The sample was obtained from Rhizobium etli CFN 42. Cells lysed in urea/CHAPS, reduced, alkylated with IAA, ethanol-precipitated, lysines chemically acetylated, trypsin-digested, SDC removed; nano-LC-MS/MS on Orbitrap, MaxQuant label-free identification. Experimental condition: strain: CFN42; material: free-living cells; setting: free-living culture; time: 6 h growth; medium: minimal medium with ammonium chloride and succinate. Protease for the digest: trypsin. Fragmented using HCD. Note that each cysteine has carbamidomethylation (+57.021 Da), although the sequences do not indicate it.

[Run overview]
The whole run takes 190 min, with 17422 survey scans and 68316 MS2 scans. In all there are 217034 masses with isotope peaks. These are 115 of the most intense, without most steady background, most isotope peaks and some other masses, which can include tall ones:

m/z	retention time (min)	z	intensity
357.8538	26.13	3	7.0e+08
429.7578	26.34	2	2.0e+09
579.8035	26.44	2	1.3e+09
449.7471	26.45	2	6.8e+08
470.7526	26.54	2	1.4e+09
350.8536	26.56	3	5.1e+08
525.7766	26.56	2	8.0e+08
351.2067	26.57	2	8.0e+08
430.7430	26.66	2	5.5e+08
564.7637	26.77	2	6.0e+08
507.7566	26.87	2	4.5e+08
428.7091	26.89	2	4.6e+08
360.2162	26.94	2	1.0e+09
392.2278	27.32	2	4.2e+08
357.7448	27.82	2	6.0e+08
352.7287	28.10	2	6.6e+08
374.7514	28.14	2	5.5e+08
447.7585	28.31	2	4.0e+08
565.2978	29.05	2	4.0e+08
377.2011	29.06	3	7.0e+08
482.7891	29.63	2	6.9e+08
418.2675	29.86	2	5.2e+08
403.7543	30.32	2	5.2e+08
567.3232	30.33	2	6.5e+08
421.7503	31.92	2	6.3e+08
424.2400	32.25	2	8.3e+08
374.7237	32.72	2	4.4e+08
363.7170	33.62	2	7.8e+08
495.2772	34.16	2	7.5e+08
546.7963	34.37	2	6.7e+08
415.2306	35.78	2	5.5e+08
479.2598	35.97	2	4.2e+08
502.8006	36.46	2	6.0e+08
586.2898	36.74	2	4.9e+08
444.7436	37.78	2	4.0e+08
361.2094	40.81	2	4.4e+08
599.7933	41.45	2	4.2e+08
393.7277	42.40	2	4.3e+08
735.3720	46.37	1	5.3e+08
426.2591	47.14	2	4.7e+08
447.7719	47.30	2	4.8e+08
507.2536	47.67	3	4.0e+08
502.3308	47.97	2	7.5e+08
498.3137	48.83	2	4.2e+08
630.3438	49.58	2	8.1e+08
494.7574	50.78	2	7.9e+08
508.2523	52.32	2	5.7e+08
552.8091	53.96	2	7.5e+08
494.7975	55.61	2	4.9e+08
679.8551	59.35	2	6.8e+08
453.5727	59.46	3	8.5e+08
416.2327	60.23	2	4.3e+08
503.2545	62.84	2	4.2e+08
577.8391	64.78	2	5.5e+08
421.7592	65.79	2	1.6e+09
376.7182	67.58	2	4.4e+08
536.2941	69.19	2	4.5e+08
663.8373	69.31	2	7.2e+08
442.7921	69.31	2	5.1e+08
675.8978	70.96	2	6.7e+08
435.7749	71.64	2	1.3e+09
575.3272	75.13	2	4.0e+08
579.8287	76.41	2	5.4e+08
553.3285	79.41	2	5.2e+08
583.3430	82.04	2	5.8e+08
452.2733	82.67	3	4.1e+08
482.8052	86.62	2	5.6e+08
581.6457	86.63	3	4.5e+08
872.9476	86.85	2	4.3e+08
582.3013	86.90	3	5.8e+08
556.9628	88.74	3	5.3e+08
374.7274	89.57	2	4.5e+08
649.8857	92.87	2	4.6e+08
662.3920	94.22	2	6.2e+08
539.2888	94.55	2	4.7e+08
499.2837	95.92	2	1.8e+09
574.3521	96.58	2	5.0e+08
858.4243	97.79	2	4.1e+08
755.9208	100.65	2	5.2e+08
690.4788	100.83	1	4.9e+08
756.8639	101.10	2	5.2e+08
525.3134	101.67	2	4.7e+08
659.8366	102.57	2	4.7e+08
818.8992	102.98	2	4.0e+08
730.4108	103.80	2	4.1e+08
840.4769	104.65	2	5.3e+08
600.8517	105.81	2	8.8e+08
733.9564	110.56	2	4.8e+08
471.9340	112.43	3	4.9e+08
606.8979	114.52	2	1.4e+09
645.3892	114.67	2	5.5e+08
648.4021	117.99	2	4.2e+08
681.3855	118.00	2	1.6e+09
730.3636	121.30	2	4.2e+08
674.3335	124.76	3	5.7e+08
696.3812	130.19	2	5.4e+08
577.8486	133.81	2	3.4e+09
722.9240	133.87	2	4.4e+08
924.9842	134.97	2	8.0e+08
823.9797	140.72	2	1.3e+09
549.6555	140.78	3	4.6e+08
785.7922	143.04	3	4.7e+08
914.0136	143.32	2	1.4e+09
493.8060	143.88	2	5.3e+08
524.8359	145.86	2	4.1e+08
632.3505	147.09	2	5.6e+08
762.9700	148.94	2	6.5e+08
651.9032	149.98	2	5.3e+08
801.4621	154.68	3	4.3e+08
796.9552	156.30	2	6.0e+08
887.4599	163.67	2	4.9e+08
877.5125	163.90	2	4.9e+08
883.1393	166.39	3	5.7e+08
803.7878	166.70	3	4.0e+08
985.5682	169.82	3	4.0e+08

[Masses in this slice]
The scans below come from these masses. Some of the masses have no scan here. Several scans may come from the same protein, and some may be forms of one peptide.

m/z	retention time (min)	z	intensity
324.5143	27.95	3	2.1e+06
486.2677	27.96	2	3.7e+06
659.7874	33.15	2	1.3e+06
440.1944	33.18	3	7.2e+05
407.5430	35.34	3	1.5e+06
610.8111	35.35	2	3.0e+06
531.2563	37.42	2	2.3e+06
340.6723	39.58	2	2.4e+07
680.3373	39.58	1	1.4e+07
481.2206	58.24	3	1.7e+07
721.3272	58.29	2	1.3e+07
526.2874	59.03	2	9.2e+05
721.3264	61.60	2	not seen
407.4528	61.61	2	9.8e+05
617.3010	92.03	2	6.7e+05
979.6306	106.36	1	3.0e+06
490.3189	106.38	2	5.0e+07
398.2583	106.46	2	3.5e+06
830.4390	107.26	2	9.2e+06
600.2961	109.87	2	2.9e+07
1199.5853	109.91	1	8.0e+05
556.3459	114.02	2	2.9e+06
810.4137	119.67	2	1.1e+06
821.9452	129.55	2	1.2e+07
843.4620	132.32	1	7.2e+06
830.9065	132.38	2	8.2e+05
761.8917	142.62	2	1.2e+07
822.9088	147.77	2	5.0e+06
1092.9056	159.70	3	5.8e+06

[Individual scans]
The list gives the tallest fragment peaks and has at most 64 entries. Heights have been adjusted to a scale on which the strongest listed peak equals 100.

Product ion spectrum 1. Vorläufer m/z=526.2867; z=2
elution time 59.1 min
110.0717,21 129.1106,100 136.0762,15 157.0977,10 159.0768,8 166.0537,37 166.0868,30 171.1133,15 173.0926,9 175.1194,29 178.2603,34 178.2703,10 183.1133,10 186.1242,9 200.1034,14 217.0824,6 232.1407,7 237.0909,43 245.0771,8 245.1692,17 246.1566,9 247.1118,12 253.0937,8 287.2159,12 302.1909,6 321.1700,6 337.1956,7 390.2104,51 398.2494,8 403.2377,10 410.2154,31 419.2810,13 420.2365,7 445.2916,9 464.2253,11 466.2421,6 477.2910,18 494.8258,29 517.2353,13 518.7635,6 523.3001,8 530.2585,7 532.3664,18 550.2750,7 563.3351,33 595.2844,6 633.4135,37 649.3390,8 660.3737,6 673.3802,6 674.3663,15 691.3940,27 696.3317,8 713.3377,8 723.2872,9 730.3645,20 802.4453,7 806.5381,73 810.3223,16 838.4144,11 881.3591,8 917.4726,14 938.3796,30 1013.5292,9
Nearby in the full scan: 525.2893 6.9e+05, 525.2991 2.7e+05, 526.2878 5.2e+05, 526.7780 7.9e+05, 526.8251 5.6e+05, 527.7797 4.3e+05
Candidates: no reliable match

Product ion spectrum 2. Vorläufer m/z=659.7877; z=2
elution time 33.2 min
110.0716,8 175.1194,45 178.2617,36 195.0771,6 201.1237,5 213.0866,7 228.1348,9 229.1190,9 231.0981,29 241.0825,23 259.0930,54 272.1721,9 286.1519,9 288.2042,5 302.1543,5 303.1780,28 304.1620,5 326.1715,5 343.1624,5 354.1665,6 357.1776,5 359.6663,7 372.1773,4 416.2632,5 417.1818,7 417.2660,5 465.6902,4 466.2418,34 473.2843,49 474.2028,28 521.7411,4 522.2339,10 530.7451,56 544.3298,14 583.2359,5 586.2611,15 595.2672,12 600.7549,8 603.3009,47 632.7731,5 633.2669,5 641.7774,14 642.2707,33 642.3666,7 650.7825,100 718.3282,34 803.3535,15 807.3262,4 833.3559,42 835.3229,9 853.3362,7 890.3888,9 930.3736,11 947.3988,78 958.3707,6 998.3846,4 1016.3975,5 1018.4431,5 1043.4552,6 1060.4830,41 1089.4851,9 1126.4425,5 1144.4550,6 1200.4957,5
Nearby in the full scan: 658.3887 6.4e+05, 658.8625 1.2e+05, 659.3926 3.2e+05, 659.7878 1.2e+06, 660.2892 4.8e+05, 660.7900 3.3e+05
Candidates: {"EELNDDHYQR": 0.99}
Protein: alpha-L-fucosidase (RHE_PF00304, Q2JYZ2)
Fragment ions: 175.12 -> y(1); 303.18 -> y(2); 466.24 -> y(3); 603.30 -> y(4); 718.33 -> y(5); 359.67 -> y(5)++; 833.36 -> y(6); 417.18 -> y(6)++; 947.40 -> y(7); 474.20 -> y(7)++; 1060.48 -> y(8); 530.75 -> y(8)++; 595.27 -> y(9)++; 259.09 -> b(2); 372.18 -> b(3); 853.34 -> b(7); 1016.40 -> b(8); 1144.46 -> b(9); 286.15 -> y(2)-NH3; 930.37 -> y(7)-NH3; 465.69 -> y(7)-NH3++; 1043.46 -> y(8)-NH3; 521.74 -> y(8)-H2O++; 522.23 -> y(8)-NH3++; 586.26 -> y(9)-H2O++; 241.08 -> b(2)-H2O; 354.17 -> b(3)-H2O; 583.24 -> b(5)-H2O; 835.32 -> b(7)-H2O; 998.38 -> b(8)-H2O; 1126.44 -> b(9)-H2O; 231.10 -> a(2); 650.78 -> precursor-H2O++; 228.13 -> LN internal; 343.16 -> LND internal; 357.18 -> ELN internal; 110.07 -> imm. H

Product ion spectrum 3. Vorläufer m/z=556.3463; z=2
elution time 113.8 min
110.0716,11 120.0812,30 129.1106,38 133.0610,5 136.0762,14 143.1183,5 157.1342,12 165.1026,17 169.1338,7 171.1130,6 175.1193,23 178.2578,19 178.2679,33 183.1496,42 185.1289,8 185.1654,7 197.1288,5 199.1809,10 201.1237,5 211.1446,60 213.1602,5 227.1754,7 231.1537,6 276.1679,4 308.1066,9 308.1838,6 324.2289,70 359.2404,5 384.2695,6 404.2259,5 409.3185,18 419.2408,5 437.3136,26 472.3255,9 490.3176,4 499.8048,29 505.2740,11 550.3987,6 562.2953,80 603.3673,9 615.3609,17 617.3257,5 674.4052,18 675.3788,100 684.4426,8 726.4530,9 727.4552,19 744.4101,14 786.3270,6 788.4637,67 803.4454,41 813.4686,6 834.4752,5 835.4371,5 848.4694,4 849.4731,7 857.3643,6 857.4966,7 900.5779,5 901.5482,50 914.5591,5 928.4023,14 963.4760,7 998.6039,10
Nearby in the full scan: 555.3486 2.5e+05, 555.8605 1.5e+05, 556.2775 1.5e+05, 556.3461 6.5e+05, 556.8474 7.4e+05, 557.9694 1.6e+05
Candidates: {"LPLIIGTGATR": 0.99}
Protein: Dihydrodipicolinate synthase protein (dapAf3, Q2JYP8)
Fragment ions: 175.12 -> y(1); 276.17 -> y(2); 404.23 -> y(4); 505.27 -> y(5); 562.30 -> y(6); 675.38 -> y(7); 788.46 -> y(8); 901.55 -> y(9); 998.60 -> y(10); 499.80 -> y(10)++; 211.14 -> b(2); 324.23 -> b(3); 437.31 -> b(4); 550.40 -> b(5); 183.15 -> a(2); 409.32 -> a(4); 143.12 -> IG-CO internal; 171.11 -> IG internal; 199.18 -> LI-CO internal; 227.18 -> LI internal

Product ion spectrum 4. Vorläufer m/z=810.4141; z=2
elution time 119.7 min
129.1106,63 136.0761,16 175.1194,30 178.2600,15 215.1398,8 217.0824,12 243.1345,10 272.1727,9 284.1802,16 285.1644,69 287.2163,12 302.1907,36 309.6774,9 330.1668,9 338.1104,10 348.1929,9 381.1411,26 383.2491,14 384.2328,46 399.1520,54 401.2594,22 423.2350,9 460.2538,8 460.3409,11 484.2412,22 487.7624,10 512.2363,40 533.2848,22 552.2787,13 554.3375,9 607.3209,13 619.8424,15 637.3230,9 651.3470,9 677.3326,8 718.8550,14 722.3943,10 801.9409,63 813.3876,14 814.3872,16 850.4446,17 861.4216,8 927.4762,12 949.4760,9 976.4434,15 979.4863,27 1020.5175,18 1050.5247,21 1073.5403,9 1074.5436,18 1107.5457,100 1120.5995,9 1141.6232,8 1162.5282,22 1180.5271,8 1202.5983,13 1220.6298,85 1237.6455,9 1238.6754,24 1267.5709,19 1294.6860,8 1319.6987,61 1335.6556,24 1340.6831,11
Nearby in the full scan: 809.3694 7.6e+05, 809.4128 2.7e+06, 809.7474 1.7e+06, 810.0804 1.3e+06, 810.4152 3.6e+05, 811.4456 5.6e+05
Candidates: {"IAYAQFLHDASEVR": 0.35}
Protein: alpha-L-fucosidase (RHE_PF00304, Q2JYZ2), if the peptide is right
Fragment ions: 175.12 -> y(1); 813.39 -> y(7); 1073.54 -> y(9); 348.19 -> b(3); 677.33 -> b(6)-NH3; 927.48 -> b(8)-NH3; 136.08 -> imm. Y

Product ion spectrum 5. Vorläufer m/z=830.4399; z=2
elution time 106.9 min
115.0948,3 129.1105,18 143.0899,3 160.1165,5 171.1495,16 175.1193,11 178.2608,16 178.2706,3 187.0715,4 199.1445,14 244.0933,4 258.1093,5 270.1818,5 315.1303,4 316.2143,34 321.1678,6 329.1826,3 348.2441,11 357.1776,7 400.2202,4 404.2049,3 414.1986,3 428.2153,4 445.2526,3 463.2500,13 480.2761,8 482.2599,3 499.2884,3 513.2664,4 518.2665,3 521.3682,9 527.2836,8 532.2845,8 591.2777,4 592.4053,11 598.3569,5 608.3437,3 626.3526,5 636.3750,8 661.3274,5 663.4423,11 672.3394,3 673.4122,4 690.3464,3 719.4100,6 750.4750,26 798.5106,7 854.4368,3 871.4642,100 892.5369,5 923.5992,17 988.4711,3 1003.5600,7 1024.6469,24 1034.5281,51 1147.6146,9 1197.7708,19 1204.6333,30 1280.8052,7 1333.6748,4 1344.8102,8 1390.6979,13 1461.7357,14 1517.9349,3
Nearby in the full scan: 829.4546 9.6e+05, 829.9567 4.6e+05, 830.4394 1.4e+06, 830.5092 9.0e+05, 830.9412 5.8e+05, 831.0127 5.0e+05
Candidates: {"VVAGEGLYPIESQAAR": 0.99}
Protein: Carboxyphosphonoenolpyruvate phosphonomutase protein (RHE_CH00424, Q2KD40)
Fragment ions: 175.12 -> y(1); 445.25 -> y(4); 532.28 -> y(5); 661.33 -> y(6); 871.46 -> y(8); 1034.53 -> y(9); 1147.61 -> y(10); 1204.63 -> y(11); 1333.67 -> y(12); 1390.70 -> y(13); 1461.74 -> y(14); 199.14 -> b(2); 270.18 -> b(3); 513.27 -> b(6); 626.35 -> b(7); 854.44 -> y(8)-NH3; 608.34 -> b(7)-H2O; 171.15 -> a(2); 598.36 -> a(7); 187.07 -> GE internal; 244.09 -> GEG internal; 258.11 -> AGE internal; 315.13 -> AGEG internal; 357.18 -> VAGE internal

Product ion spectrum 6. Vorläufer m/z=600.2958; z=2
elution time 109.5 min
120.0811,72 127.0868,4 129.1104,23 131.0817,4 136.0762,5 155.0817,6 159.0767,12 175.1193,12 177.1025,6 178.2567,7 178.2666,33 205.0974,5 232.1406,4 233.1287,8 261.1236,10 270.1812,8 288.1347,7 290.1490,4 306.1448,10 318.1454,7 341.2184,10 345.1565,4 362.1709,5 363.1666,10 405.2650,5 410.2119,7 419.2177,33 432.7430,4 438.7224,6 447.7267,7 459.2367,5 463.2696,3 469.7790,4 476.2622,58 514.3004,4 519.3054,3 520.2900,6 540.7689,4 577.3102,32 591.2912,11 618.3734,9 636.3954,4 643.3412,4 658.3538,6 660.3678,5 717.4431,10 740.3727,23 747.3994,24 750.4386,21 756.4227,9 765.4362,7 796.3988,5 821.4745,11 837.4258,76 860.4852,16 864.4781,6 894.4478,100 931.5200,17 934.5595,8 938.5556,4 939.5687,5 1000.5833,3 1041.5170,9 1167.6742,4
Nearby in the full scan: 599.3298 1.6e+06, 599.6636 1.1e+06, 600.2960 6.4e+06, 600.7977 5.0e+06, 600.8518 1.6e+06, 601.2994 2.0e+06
Candidates: {"TGFGPYTPGFR": 0.99}
Protein: ornithine aminotransferase (rocD, Q2K3I7)
Fragment ions: 175.12 -> y(1); 476.26 -> y(4); 577.31 -> y(5); 740.37 -> y(6); 837.43 -> y(7); 419.22 -> y(7)++; 894.45 -> y(8); 447.73 -> y(8)++; 1041.52 -> y(9); 159.08 -> b(2); 306.14 -> b(3); 363.17 -> b(4); 459.24 -> y(4)-NH3; 410.21 -> y(7)-H2O++; 438.72 -> y(8)-H2O++; 540.77 -> y(10)-H2O++; 288.13 -> b(3)-H2O; 345.16 -> b(4)-H2O; 131.08 -> a(2); 591.29 -> precursor-H2O++; 127.09 -> GP-CO internal; 155.08 -> GP internal; 177.10 -> GF-CO internal; 205.10 -> GF internal; 233.13 -> PY-CO internal; 261.12 -> PY internal; 318.15 -> GPY internal; 362.17 -> PYT internal; 120.08 -> imm. F; 136.08 -> imm. Y

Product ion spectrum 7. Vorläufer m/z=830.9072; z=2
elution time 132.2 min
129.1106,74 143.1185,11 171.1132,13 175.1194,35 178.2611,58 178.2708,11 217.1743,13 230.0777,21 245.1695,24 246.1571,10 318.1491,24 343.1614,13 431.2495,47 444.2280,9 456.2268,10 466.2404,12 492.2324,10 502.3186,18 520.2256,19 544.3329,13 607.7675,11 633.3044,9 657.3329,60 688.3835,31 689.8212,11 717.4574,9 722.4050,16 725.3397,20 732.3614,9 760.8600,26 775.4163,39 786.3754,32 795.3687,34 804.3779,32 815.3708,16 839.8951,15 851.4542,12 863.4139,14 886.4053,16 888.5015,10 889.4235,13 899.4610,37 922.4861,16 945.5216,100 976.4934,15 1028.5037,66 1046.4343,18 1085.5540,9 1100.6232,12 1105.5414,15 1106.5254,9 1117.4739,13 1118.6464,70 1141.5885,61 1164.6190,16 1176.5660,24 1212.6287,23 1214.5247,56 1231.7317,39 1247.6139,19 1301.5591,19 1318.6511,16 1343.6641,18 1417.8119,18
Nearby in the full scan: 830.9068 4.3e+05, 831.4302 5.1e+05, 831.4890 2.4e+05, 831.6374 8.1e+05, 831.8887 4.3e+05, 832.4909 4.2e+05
Candidates: {"GLM(ox)MAIELEPEAGGAR": 0.99}
Protein: ornithine aminotransferase (rocD, Q2K3I7)
Fragment ions: 175.12 -> y(1); 246.16 -> y(2); 657.33 -> y(7); 786.38 -> y(8); 899.46 -> y(9); 1028.50 -> y(10); 1141.59 -> y(11); 1212.63 -> y(12); 1343.66 -> y(13); 171.11 -> b(2); 318.15 -> b(3); 520.23 -> b(5); 456.23 -> b(5)-CH4SO; 143.12 -> a(2); 492.23 -> a(5)
Probably mixed in: AVAHAAADAERDEAAASAVMLSPACASFDQYR [z=4] - 466.24 -> y(3); 815.37 -> y(6); 886.41 -> y(7); 1046.43 -> y(8); 1117.47 -> y(9); 1214.52 -> y(10); 1301.56 -> y(11)

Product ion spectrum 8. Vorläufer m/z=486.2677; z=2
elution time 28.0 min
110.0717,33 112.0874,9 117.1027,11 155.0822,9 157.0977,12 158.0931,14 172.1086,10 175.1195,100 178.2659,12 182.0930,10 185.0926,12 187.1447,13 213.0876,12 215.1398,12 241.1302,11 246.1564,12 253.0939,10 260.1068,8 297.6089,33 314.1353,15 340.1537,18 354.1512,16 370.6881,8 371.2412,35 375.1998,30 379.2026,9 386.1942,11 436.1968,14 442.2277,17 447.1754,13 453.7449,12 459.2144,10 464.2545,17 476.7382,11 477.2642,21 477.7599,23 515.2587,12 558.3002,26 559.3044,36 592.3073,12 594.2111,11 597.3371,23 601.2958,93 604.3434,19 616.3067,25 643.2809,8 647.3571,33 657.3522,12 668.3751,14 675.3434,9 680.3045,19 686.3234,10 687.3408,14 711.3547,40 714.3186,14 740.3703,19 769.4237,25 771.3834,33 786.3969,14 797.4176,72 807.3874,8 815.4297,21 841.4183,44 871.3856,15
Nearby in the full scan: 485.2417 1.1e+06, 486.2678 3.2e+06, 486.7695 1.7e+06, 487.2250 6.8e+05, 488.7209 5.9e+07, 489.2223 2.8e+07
Candidates: {"ITRPEAER": 0.95}
Protein: Probable oxidoreductase protein (RHE_CH03435, Q2K4P4)
Fragment ions: 175.12 -> y(1); 375.20 -> y(3); 601.30 -> y(5); 379.20 -> y(6)++; 215.14 -> b(2); 371.24 -> b(3); 597.34 -> b(5); 668.38 -> b(6); 797.42 -> b(7); 158.09 -> y(1)-NH3; 740.37 -> y(6)-NH3; 370.69 -> y(6)-NH3++; 841.42 -> y(7)-NH3; 187.14 -> a(2); 769.42 -> a(7); 477.26 -> precursor-H2O++; 477.76 -> precursor-NH3++; 112.09 -> imm. R-NH3
Probably mixed in: SPEVVM(ox)HR [z=2] - 185.09 -> b(2); 314.14 -> b(3); 459.21 -> y(3); 657.35 -> y(5); 786.40 -> y(6)

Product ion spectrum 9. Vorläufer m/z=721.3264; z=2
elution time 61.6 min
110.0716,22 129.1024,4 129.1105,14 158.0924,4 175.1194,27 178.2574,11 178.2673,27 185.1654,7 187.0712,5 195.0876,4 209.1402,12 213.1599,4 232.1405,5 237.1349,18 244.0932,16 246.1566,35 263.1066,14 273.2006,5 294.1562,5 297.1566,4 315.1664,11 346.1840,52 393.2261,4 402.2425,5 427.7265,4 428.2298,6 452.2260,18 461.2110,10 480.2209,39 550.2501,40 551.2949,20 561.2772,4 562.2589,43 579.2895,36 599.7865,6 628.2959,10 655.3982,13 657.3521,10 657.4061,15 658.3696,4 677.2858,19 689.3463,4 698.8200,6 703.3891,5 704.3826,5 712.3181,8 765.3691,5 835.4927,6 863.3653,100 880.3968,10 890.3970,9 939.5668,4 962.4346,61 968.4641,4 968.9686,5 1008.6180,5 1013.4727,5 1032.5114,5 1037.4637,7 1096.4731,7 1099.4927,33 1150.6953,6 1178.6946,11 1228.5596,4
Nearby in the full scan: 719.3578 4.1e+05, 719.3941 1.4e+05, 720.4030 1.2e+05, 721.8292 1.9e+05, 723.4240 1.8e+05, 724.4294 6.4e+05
Candidates: {"GEGVHVWDTDGNR": 0.99}
Protein: ornithine aminotransferase (rocD, Q2K3I7)
Fragment ions: 175.12 -> y(1); 346.18 -> y(3); 461.21 -> y(4); 562.26 -> y(5); 677.29 -> y(6); 863.37 -> y(7); 962.43 -> y(8); 1099.49 -> y(9); 550.25 -> y(9)++; 599.79 -> y(10)++; 628.30 -> y(11)++; 187.07 -> b(2); 244.09 -> b(3); 480.22 -> b(5); 579.29 -> b(6); 765.37 -> b(7); 880.40 -> b(8); 1096.47 -> b(10); 158.09 -> y(1)-NH3; 561.28 -> b(6)-H2O; 452.23 -> a(5); 551.29 -> a(6); 712.32 -> precursor-H2O++; 209.14 -> VH-CO internal; 237.13 -> VH internal; 294.16 -> GVH internal; 393.23 -> GVHV internal; 110.07 -> imm. H

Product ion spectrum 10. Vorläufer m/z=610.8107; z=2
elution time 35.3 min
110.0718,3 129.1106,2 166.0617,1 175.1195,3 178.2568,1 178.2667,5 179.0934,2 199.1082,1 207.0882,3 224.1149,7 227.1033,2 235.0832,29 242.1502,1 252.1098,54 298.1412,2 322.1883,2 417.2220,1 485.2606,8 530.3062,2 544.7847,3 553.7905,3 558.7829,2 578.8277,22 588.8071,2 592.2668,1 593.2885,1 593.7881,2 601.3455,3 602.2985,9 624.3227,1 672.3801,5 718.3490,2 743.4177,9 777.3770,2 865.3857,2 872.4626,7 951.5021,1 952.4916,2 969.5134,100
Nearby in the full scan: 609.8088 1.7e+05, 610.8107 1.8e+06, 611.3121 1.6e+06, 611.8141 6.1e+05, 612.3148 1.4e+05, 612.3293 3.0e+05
Candidates: {"NHPEAAALNAGR": 0.99}
Protein: alpha-L-fucosidase (RHE_PF00304, Q2JYZ2)
Fragment ions: 175.12 -> y(1); 417.22 -> y(4); 530.31 -> y(5); 601.35 -> y(6); 672.38 -> y(7); 743.42 -> y(8); 872.46 -> y(9); 969.51 -> y(10); 485.26 -> y(10)++; 553.79 -> y(11)++; 252.11 -> b(2); 951.50 -> y(10)-H2O; 952.49 -> y(10)-NH3; 544.78 -> y(11)-H2O++; 235.08 -> b(2)-NH3; 224.11 -> a(2); 602.30 -> precursor-NH3++; 199.11 -> PE-CO internal; 227.10 -> PE internal; 298.14 -> PEA internal; 110.07 -> imm. H

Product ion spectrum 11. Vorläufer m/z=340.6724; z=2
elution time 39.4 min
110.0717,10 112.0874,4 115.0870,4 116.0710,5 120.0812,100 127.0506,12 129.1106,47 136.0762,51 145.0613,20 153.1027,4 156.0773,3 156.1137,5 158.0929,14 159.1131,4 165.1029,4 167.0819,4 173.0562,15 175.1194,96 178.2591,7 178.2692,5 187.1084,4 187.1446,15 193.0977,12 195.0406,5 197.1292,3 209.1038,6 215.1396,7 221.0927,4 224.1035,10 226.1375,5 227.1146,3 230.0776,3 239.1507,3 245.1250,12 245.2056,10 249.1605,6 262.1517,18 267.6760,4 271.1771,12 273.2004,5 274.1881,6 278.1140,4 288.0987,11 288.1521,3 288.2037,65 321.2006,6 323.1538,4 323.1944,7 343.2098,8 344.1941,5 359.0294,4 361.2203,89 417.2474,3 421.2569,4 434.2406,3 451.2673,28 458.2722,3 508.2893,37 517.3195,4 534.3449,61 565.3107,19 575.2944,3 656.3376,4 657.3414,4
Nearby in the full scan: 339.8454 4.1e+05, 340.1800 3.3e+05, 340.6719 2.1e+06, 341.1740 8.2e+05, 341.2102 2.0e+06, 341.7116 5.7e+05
Candidates: {"DGGHVPV": 0.90}
Protein: histidine kinase (RHE_PC00094, Q2K1D9)
Fragment ions: 215.14 -> y(2); 451.27 -> y(4); 226.14 -> y(4)++; 508.29 -> y(5); 565.31 -> y(6); 173.06 -> b(2); 230.08 -> b(3); 197.13 -> y(2)-H2O; 145.06 -> a(2); 110.07 -> imm. H

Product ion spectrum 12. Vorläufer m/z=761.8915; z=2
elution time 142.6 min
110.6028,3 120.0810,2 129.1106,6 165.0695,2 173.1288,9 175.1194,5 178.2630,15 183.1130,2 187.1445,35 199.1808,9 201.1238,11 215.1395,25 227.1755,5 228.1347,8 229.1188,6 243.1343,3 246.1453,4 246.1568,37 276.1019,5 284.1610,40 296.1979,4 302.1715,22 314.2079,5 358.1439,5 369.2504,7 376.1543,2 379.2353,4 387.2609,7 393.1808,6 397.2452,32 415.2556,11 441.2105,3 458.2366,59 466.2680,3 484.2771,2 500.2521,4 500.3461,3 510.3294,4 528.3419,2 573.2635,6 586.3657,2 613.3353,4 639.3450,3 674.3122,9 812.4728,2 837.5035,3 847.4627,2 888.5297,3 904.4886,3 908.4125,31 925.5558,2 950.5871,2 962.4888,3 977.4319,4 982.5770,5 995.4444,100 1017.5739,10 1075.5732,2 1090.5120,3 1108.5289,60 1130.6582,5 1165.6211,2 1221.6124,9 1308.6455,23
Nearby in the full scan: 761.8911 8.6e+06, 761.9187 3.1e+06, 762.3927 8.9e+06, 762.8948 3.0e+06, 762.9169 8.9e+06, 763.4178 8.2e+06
Candidates: {"TLSIISFSTDPDAR": 0.99}
Protein: ornithine aminotransferase (rocD, Q2K3I7)
Fragment ions: 175.12 -> y(1); 246.16 -> y(2); 458.24 -> y(4); 573.26 -> y(5); 674.31 -> y(6); 908.41 -> y(8); 995.44 -> y(9); 1108.53 -> y(10); 1221.61 -> y(11); 1308.65 -> y(12); 215.14 -> b(2); 302.17 -> b(3); 415.26 -> b(4); 528.34 -> b(5); 441.21 -> y(4)-NH3; 977.43 -> y(9)-H2O; 1090.51 -> y(10)-H2O; 284.16 -> b(3)-H2O; 397.25 -> b(4)-H2O; 510.33 -> b(5)-H2O; 187.14 -> a(2); 387.26 -> a(4); 500.35 -> a(5); 173.13 -> LS-CO internal; 183.11 -> LS-H2O internal; 199.18 -> II-CO internal; 201.12 -> LS internal; 227.18 -> II internal; 296.20 -> LSI-H2O internal; 314.21 -> LSI internal; 120.08 -> imm. F

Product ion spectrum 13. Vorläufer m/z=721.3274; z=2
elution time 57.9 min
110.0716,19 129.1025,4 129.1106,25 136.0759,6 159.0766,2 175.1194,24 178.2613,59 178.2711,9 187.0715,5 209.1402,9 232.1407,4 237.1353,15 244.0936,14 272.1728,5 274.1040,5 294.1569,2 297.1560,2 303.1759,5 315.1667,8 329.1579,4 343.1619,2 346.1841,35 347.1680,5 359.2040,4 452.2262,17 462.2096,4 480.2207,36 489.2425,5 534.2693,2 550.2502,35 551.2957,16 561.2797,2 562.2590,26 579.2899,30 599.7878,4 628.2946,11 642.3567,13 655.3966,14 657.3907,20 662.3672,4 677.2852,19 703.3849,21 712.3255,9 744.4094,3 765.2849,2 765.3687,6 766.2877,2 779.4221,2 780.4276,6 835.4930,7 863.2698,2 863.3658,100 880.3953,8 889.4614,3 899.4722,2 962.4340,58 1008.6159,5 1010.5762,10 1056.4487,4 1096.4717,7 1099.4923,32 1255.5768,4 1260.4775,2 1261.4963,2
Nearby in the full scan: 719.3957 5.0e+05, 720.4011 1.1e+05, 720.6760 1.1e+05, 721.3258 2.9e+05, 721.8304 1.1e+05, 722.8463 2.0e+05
The same precursor as scan 9, but 4 min earlier. Recurring here: scan 9's y(5), y(6), y(7), y(8), y(9), y(9)++, y(10)++ and y(11)++.
Candidates: {"GEGVHVWDTDGNR": 0.99}
Protein: ornithine aminotransferase (rocD, Q2K3I7)
Fragment ions: 175.12 -> y(1); 346.18 -> y(3); 562.26 -> y(5); 677.29 -> y(6); 863.37 -> y(7); 962.43 -> y(8); 1099.49 -> y(9); 550.25 -> y(9)++; 599.79 -> y(10)++; 1255.58 -> y(11); 628.29 -> y(11)++; 187.07 -> b(2); 244.09 -> b(3); 343.16 -> b(4); 480.22 -> b(5); 579.29 -> b(6); 765.37 -> b(7); 880.40 -> b(8); 1096.47 -> b(10); 329.16 -> y(3)-NH3; 462.21 -> b(5)-H2O; 561.28 -> b(6)-H2O; 159.08 -> a(2); 315.17 -> a(4); 452.23 -> a(5); 551.30 -> a(6); 712.33 -> precursor-H2O++; 209.14 -> VH-CO internal; 237.14 -> VH internal; 274.10 -> TDG internal; 294.16 -> GVH internal; 110.07 -> imm. H

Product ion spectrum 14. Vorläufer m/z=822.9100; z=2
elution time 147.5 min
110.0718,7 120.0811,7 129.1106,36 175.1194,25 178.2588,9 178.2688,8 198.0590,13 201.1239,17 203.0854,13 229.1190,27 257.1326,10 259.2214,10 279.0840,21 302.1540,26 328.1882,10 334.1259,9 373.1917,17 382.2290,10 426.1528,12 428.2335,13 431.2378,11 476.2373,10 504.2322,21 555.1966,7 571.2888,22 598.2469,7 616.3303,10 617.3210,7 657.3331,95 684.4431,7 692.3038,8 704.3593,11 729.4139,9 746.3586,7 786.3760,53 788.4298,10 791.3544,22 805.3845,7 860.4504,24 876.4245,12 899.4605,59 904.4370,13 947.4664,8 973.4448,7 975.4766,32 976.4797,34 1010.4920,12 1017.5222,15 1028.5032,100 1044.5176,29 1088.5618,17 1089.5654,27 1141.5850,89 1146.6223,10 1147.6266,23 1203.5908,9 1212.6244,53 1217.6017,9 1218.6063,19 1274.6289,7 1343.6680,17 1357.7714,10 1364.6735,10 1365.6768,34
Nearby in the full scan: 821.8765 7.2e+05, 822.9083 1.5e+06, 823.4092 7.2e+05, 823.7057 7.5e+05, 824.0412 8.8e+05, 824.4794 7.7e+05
Against scan 7, this peptide measures about 15.99 Da lighter. Recurring here: that scan's y(1), y(7), y(8), y(9), y(10), y(11), y(12) and y(13). Moved by the same mass: that scan's b(3) to 302.15, b(5) to 504.23.
Candidates: {"GLMMAIELEPEAGGAR": 0.99}
Protein: ornithine aminotransferase (rocD, Q2K3I7)
Fragment ions: 175.12 -> y(1); 431.24 -> y(5); 657.33 -> y(7); 786.38 -> y(8); 899.46 -> y(9); 1028.50 -> y(10); 1141.59 -> y(11); 1212.62 -> y(12); 1343.67 -> y(13); 302.15 -> b(3); 504.23 -> b(5); 617.32 -> b(6); 746.36 -> b(7); 1010.49 -> y(10)-H2O; 476.24 -> a(5); 203.09 -> MA internal; 334.13 -> MMA internal

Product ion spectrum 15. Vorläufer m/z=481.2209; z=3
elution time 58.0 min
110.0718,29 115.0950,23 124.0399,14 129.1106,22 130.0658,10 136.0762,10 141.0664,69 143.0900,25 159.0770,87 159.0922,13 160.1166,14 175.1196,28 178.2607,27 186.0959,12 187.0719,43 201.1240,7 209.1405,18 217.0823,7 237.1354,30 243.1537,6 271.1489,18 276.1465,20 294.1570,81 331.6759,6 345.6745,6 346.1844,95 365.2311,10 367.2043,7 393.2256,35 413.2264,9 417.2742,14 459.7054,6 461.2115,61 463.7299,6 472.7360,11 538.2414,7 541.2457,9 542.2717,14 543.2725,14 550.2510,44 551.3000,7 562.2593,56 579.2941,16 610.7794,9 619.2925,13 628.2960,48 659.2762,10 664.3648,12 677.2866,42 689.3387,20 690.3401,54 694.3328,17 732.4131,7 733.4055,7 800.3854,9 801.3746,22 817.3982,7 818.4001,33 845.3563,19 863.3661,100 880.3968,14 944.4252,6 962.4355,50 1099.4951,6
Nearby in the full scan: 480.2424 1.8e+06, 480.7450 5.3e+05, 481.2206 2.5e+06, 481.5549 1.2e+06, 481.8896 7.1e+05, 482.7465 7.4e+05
Same neutral mass as scan 13, in a different charge state and at about the same time. The peaks in common include that scan's y(3), y(5), y(6), y(7), y(8), y(9), y(9)++ and y(11)++.
Candidates: {"GEGVHVWDTDGNR": 0.99}
Protein: ornithine aminotransferase (rocD, Q2K3I7)
Fragment ions: 175.12 -> y(1); 346.18 -> y(3); 461.21 -> y(4); 562.26 -> y(5); 677.29 -> y(6); 863.37 -> y(7); 962.44 -> y(8); 1099.50 -> y(9); 550.25 -> y(9)++; 628.30 -> y(11)++; 187.07 -> b(2); 579.29 -> b(6); 880.40 -> b(8); 659.28 -> y(6)-H2O; 845.36 -> y(7)-H2O; 944.43 -> y(8)-H2O; 541.25 -> y(9)-H2O++; 619.29 -> y(11)-H2O++; 159.08 -> a(2); 209.14 -> VH-CO internal; 217.08 -> DT internal; 237.14 -> VH internal; 294.16 -> GVH internal; 393.23 -> GVHV internal; 538.24 -> HVWD internal; 110.07 -> imm. H; 159.09 -> imm. W

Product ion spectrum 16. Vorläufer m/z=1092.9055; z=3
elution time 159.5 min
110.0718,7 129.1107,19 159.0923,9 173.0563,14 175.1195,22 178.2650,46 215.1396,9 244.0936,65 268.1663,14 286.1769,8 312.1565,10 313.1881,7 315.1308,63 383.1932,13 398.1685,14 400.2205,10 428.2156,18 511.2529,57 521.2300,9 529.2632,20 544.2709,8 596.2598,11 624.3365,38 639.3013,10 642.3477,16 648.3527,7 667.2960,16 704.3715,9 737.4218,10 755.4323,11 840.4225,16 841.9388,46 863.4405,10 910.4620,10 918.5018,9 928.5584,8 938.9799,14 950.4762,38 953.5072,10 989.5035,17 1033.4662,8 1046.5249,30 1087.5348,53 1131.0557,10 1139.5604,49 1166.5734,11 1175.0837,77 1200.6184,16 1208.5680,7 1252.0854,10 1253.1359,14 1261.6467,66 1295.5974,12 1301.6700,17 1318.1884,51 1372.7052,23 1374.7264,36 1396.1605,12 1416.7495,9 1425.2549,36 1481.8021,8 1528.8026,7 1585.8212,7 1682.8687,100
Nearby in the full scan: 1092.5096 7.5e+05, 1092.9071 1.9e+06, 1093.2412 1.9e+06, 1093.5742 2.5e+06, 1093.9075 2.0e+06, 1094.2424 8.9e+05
Candidates: unknown

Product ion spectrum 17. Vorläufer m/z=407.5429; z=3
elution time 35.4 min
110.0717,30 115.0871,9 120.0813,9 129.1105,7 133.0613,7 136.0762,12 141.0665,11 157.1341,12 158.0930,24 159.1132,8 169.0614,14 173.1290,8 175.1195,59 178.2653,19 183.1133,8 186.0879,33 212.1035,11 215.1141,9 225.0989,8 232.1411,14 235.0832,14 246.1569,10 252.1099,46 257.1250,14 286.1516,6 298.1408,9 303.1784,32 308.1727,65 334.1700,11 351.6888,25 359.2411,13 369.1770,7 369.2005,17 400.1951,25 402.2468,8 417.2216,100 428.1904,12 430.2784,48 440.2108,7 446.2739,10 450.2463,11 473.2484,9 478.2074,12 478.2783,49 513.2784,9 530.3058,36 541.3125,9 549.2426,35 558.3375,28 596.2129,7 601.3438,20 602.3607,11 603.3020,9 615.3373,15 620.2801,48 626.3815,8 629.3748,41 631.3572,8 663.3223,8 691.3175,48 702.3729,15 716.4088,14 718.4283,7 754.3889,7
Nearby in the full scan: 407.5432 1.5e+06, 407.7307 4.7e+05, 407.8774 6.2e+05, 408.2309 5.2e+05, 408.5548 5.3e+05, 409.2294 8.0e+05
The same neutral mass as scan 10, at another charge and at about the same time. The peaks in common include scan 10's b(2), y(1), y(4), y(5) and y(6).
Candidates: {"NHPEAAALNAGR": 0.99}
Protein: alpha-L-fucosidase (RHE_PF00304, Q2JYZ2)
Fragment ions: 175.12 -> y(1); 232.14 -> y(2); 303.18 -> y(3); 417.22 -> y(4); 530.31 -> y(5); 601.34 -> y(6); 252.11 -> b(2); 478.21 -> b(4); 549.24 -> b(5); 620.28 -> b(6); 691.32 -> b(7); 158.09 -> y(1)-NH3; 215.11 -> y(2)-NH3; 286.15 -> y(3)-NH3; 400.20 -> y(4)-NH3; 513.28 -> y(5)-NH3; 235.08 -> b(2)-NH3; 663.32 -> a(7); 186.09 -> NA internal; 298.14 -> PEA internal; 369.18 -> PEAA internal; 110.07 -> imm. H

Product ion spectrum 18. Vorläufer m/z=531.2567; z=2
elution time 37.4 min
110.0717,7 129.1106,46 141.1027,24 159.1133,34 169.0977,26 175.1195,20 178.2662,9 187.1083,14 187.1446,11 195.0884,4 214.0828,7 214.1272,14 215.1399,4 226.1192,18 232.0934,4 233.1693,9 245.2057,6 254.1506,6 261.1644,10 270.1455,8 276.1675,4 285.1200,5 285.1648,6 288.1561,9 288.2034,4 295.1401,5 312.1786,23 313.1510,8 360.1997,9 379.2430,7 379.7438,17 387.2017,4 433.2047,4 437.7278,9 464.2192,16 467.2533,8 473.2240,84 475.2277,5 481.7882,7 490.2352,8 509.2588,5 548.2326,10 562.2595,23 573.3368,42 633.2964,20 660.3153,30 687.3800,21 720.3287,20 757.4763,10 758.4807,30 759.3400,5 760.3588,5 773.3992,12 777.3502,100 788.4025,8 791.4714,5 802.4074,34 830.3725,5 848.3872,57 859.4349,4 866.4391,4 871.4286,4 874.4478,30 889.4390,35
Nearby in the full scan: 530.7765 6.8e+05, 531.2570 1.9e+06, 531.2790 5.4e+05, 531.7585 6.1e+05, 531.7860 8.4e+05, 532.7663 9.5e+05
Candidates: {"MAVEQAGAER": 0.50}
Protein: histidine kinase (RHE_PC00094, Q2K1D9), if the peptide is right
Fragment ions: 175.12 -> y(1); 760.36 -> y(7); 859.43 -> y(8)

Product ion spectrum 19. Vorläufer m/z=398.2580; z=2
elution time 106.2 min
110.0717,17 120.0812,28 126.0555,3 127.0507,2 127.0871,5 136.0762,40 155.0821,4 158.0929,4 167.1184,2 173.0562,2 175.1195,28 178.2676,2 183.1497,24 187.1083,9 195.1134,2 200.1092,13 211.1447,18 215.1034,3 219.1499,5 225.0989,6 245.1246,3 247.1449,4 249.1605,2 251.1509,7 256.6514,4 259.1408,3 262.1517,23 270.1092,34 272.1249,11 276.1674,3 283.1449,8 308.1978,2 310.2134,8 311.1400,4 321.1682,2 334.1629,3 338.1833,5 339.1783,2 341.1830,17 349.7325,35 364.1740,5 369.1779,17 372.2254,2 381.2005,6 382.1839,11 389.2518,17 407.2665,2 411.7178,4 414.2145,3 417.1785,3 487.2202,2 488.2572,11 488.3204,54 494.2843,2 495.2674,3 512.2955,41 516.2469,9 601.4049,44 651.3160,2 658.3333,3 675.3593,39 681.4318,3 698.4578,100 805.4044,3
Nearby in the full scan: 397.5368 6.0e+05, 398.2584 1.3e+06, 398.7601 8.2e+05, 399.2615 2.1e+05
Candidates: {"PPLVITR": 0.99}
Protein: ornithine aminotransferase (rocD, Q2K3I7)
Fragment ions: 175.12 -> y(1); 276.17 -> y(2); 389.25 -> y(3); 488.32 -> y(4); 601.40 -> y(5); 698.46 -> y(6); 349.73 -> y(6)++; 195.11 -> b(2); 308.20 -> b(3); 407.27 -> b(4); 158.09 -> y(1)-NH3; 259.14 -> y(2)-NH3; 372.23 -> y(3)-NH3; 681.43 -> y(6)-NH3; 167.12 -> a(2); 310.21 -> PLV internal

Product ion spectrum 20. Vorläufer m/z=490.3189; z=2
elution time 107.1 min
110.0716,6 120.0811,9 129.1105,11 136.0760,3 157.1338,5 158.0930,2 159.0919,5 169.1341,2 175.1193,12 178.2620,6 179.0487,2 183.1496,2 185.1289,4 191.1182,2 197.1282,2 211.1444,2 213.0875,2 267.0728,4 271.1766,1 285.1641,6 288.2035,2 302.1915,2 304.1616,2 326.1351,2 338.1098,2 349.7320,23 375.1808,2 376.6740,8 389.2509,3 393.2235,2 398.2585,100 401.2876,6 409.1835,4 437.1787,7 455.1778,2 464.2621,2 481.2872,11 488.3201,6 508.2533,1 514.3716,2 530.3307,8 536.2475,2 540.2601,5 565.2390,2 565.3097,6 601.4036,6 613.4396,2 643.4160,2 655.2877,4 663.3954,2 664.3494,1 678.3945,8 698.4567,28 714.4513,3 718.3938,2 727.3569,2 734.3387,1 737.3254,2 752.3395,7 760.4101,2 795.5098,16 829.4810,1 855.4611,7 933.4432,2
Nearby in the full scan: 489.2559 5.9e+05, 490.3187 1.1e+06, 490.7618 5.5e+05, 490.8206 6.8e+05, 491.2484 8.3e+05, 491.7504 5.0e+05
Against scan 19, the neutral mass is about 184.12 Da heavier. Shared peaks include scan 19's y(1), y(3), y(4), y(5), y(6) and y(6)++.
Candidates: {"LAPPLVITR": 0.90}
Protein: ornithine aminotransferase (rocD, Q2K3I7)
Fragment ions: 175.12 -> y(1); 389.25 -> y(3); 488.32 -> y(4); 601.40 -> y(5); 698.46 -> y(6); 349.73 -> y(6)++; 795.51 -> y(7); 398.26 -> y(7)++; 185.13 -> b(2); 158.09 -> y(1)-NH3; 157.13 -> a(2); 183.15 -> PL-CO internal; 211.14 -> PL internal

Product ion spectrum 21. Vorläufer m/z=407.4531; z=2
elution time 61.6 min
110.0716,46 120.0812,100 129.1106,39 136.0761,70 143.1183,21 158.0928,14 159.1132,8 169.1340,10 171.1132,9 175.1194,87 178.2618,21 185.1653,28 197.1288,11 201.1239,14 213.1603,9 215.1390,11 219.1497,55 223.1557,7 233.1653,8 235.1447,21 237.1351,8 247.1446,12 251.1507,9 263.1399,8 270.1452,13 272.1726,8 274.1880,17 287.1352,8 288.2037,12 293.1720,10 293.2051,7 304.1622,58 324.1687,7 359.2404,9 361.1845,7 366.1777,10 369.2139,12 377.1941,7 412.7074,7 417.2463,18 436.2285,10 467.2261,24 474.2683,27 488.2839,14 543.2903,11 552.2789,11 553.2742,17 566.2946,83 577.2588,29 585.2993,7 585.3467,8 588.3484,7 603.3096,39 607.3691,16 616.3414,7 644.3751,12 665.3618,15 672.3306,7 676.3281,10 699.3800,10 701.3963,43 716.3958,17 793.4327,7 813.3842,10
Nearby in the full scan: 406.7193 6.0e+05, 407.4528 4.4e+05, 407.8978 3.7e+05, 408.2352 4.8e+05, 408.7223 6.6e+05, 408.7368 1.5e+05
Candidates: unassigned

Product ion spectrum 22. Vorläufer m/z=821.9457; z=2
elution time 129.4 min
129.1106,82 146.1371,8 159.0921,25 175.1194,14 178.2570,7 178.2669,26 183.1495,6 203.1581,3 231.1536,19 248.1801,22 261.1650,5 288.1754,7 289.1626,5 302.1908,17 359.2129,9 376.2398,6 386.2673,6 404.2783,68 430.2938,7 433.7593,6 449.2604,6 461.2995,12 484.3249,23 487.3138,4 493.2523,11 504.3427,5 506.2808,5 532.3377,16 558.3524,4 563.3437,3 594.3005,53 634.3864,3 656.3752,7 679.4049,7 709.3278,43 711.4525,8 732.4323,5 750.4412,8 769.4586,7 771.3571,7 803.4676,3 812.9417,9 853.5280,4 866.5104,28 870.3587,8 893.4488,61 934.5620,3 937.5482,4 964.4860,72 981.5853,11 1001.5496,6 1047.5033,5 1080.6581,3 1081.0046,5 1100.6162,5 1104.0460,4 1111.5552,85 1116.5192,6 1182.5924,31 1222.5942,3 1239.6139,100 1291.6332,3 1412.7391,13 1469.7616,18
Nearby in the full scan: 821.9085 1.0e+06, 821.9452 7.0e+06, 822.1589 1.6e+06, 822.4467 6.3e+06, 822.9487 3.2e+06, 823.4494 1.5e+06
Candidates: no reliable match

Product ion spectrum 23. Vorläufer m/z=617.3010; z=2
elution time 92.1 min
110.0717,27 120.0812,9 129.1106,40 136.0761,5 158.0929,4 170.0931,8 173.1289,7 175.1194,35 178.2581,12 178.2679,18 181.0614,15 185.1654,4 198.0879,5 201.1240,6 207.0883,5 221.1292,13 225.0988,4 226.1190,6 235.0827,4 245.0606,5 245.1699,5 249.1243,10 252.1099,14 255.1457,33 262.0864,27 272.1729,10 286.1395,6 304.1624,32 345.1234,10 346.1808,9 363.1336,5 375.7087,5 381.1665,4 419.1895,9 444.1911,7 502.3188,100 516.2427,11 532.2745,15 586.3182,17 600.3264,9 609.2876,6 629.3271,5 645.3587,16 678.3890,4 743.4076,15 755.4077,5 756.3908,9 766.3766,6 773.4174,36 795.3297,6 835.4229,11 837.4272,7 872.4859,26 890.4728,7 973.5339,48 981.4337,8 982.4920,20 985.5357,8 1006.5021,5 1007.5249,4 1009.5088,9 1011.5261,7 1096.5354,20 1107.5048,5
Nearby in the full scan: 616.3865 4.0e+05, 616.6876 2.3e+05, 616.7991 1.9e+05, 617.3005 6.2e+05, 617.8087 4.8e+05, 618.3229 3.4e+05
Candidates: {"HNFANAFWAR": 0.85}
Protein: Hypothetical conserved protein (RHE_PF00295, Q2JZ01)
Fragment ions: 175.12 -> y(1); 835.42 -> y(7); 982.49 -> y(8); 1096.54 -> y(9); 252.11 -> b(2); 158.09 -> y(1)-NH3; 235.08 -> b(2)-NH3; 381.17 -> b(3)-H2O; 110.07 -> imm. H; 120.08 -> imm. F
Probably mixed in: NM(ox)TVQILDER [z=2] - 262.09 -> b(2); 304.16 -> y(2); 363.13 -> b(3); 419.19 -> y(3); 532.27 -> y(4); 645.36 -> y(5); 773.42 -> y(6); 872.49 -> y(7); 973.53 -> y(8)

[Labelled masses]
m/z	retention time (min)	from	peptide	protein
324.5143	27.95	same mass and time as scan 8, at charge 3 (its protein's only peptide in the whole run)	ITRPEAER	Probable oxidoreductase protein (Q2K4P4) (rests on one peptide)
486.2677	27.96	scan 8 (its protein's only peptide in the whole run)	ITRPEAER	Probable oxidoreductase protein (Q2K4P4) (rests on one peptide)
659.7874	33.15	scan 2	EELNDDHYQR	alpha-L-fucosidase (Q2JYZ2)
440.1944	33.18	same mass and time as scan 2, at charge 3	EELNDDHYQR	alpha-L-fucosidase (Q2JYZ2)
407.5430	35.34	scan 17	NHPEAAALNAGR	alpha-L-fucosidase (Q2JYZ2)
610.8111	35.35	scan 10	NHPEAAALNAGR	alpha-L-fucosidase (Q2JYZ2)
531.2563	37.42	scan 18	MAVEQAGAER (uncertain)	histidine kinase (Q2K1D9), if the peptide is right
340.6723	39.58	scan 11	DGGHVPV	histidine kinase (Q2K1D9)
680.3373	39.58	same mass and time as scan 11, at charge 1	DGGHVPV	histidine kinase (Q2K1D9)
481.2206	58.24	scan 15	GEGVHVWDTDGNR	rocD
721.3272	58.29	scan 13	GEGVHVWDTDGNR	rocD
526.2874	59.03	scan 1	not assigned	-
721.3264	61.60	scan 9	GEGVHVWDTDGNR	rocD
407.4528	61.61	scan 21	not assigned	-
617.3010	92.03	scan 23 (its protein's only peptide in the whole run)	HNFANAFWAR	Hypothetical conserved protein (Q2JZ01) (rests on one peptide)
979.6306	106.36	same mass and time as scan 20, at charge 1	LAPPLVITR	rocD
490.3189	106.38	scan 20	LAPPLVITR	rocD
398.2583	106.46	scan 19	PPLVITR	rocD
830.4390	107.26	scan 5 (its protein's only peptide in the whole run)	VVAGEGLYPIESQAAR	Carboxyphosphonoenolpyruvate phosphonomutase protein (Q2KD40) (rests on one peptide)
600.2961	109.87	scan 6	TGFGPYTPGFR	rocD
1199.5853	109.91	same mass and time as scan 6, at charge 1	TGFGPYTPGFR	rocD
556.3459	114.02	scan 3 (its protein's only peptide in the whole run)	LPLIIGTGATR	dapAf3 (rests on one peptide)
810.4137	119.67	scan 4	IAYAQFLHDASEVR (only a guess)	alpha-L-fucosidase (Q2JYZ2), if the peptide is right
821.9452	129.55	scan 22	not assigned	-
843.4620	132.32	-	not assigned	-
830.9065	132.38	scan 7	GLM(ox)MAIELEPEAGGAR	rocD
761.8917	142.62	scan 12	TLSIISFSTDPDAR	rocD
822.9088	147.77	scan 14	GLMMAIELEPEAGGAR	rocD
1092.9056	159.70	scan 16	not assigned	-

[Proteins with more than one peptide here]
- Scans 2, 10 and 17: 2 peptides of alpha-L-fucosidase (RHE_PF00304, Q2JYZ2). These scans cover residues 41-50 and 147-158 of its 432 residues. Scan 4 may belong here too.
- Scans 6, 7, 9, 12, 13, 14, 15, 19 and 20: 6 peptides of ornithine aminotransferase (rocD, Q2K3I7). These scans cover residues 29-41, 145-169, 338-353 and 376-384 of its 399 residues.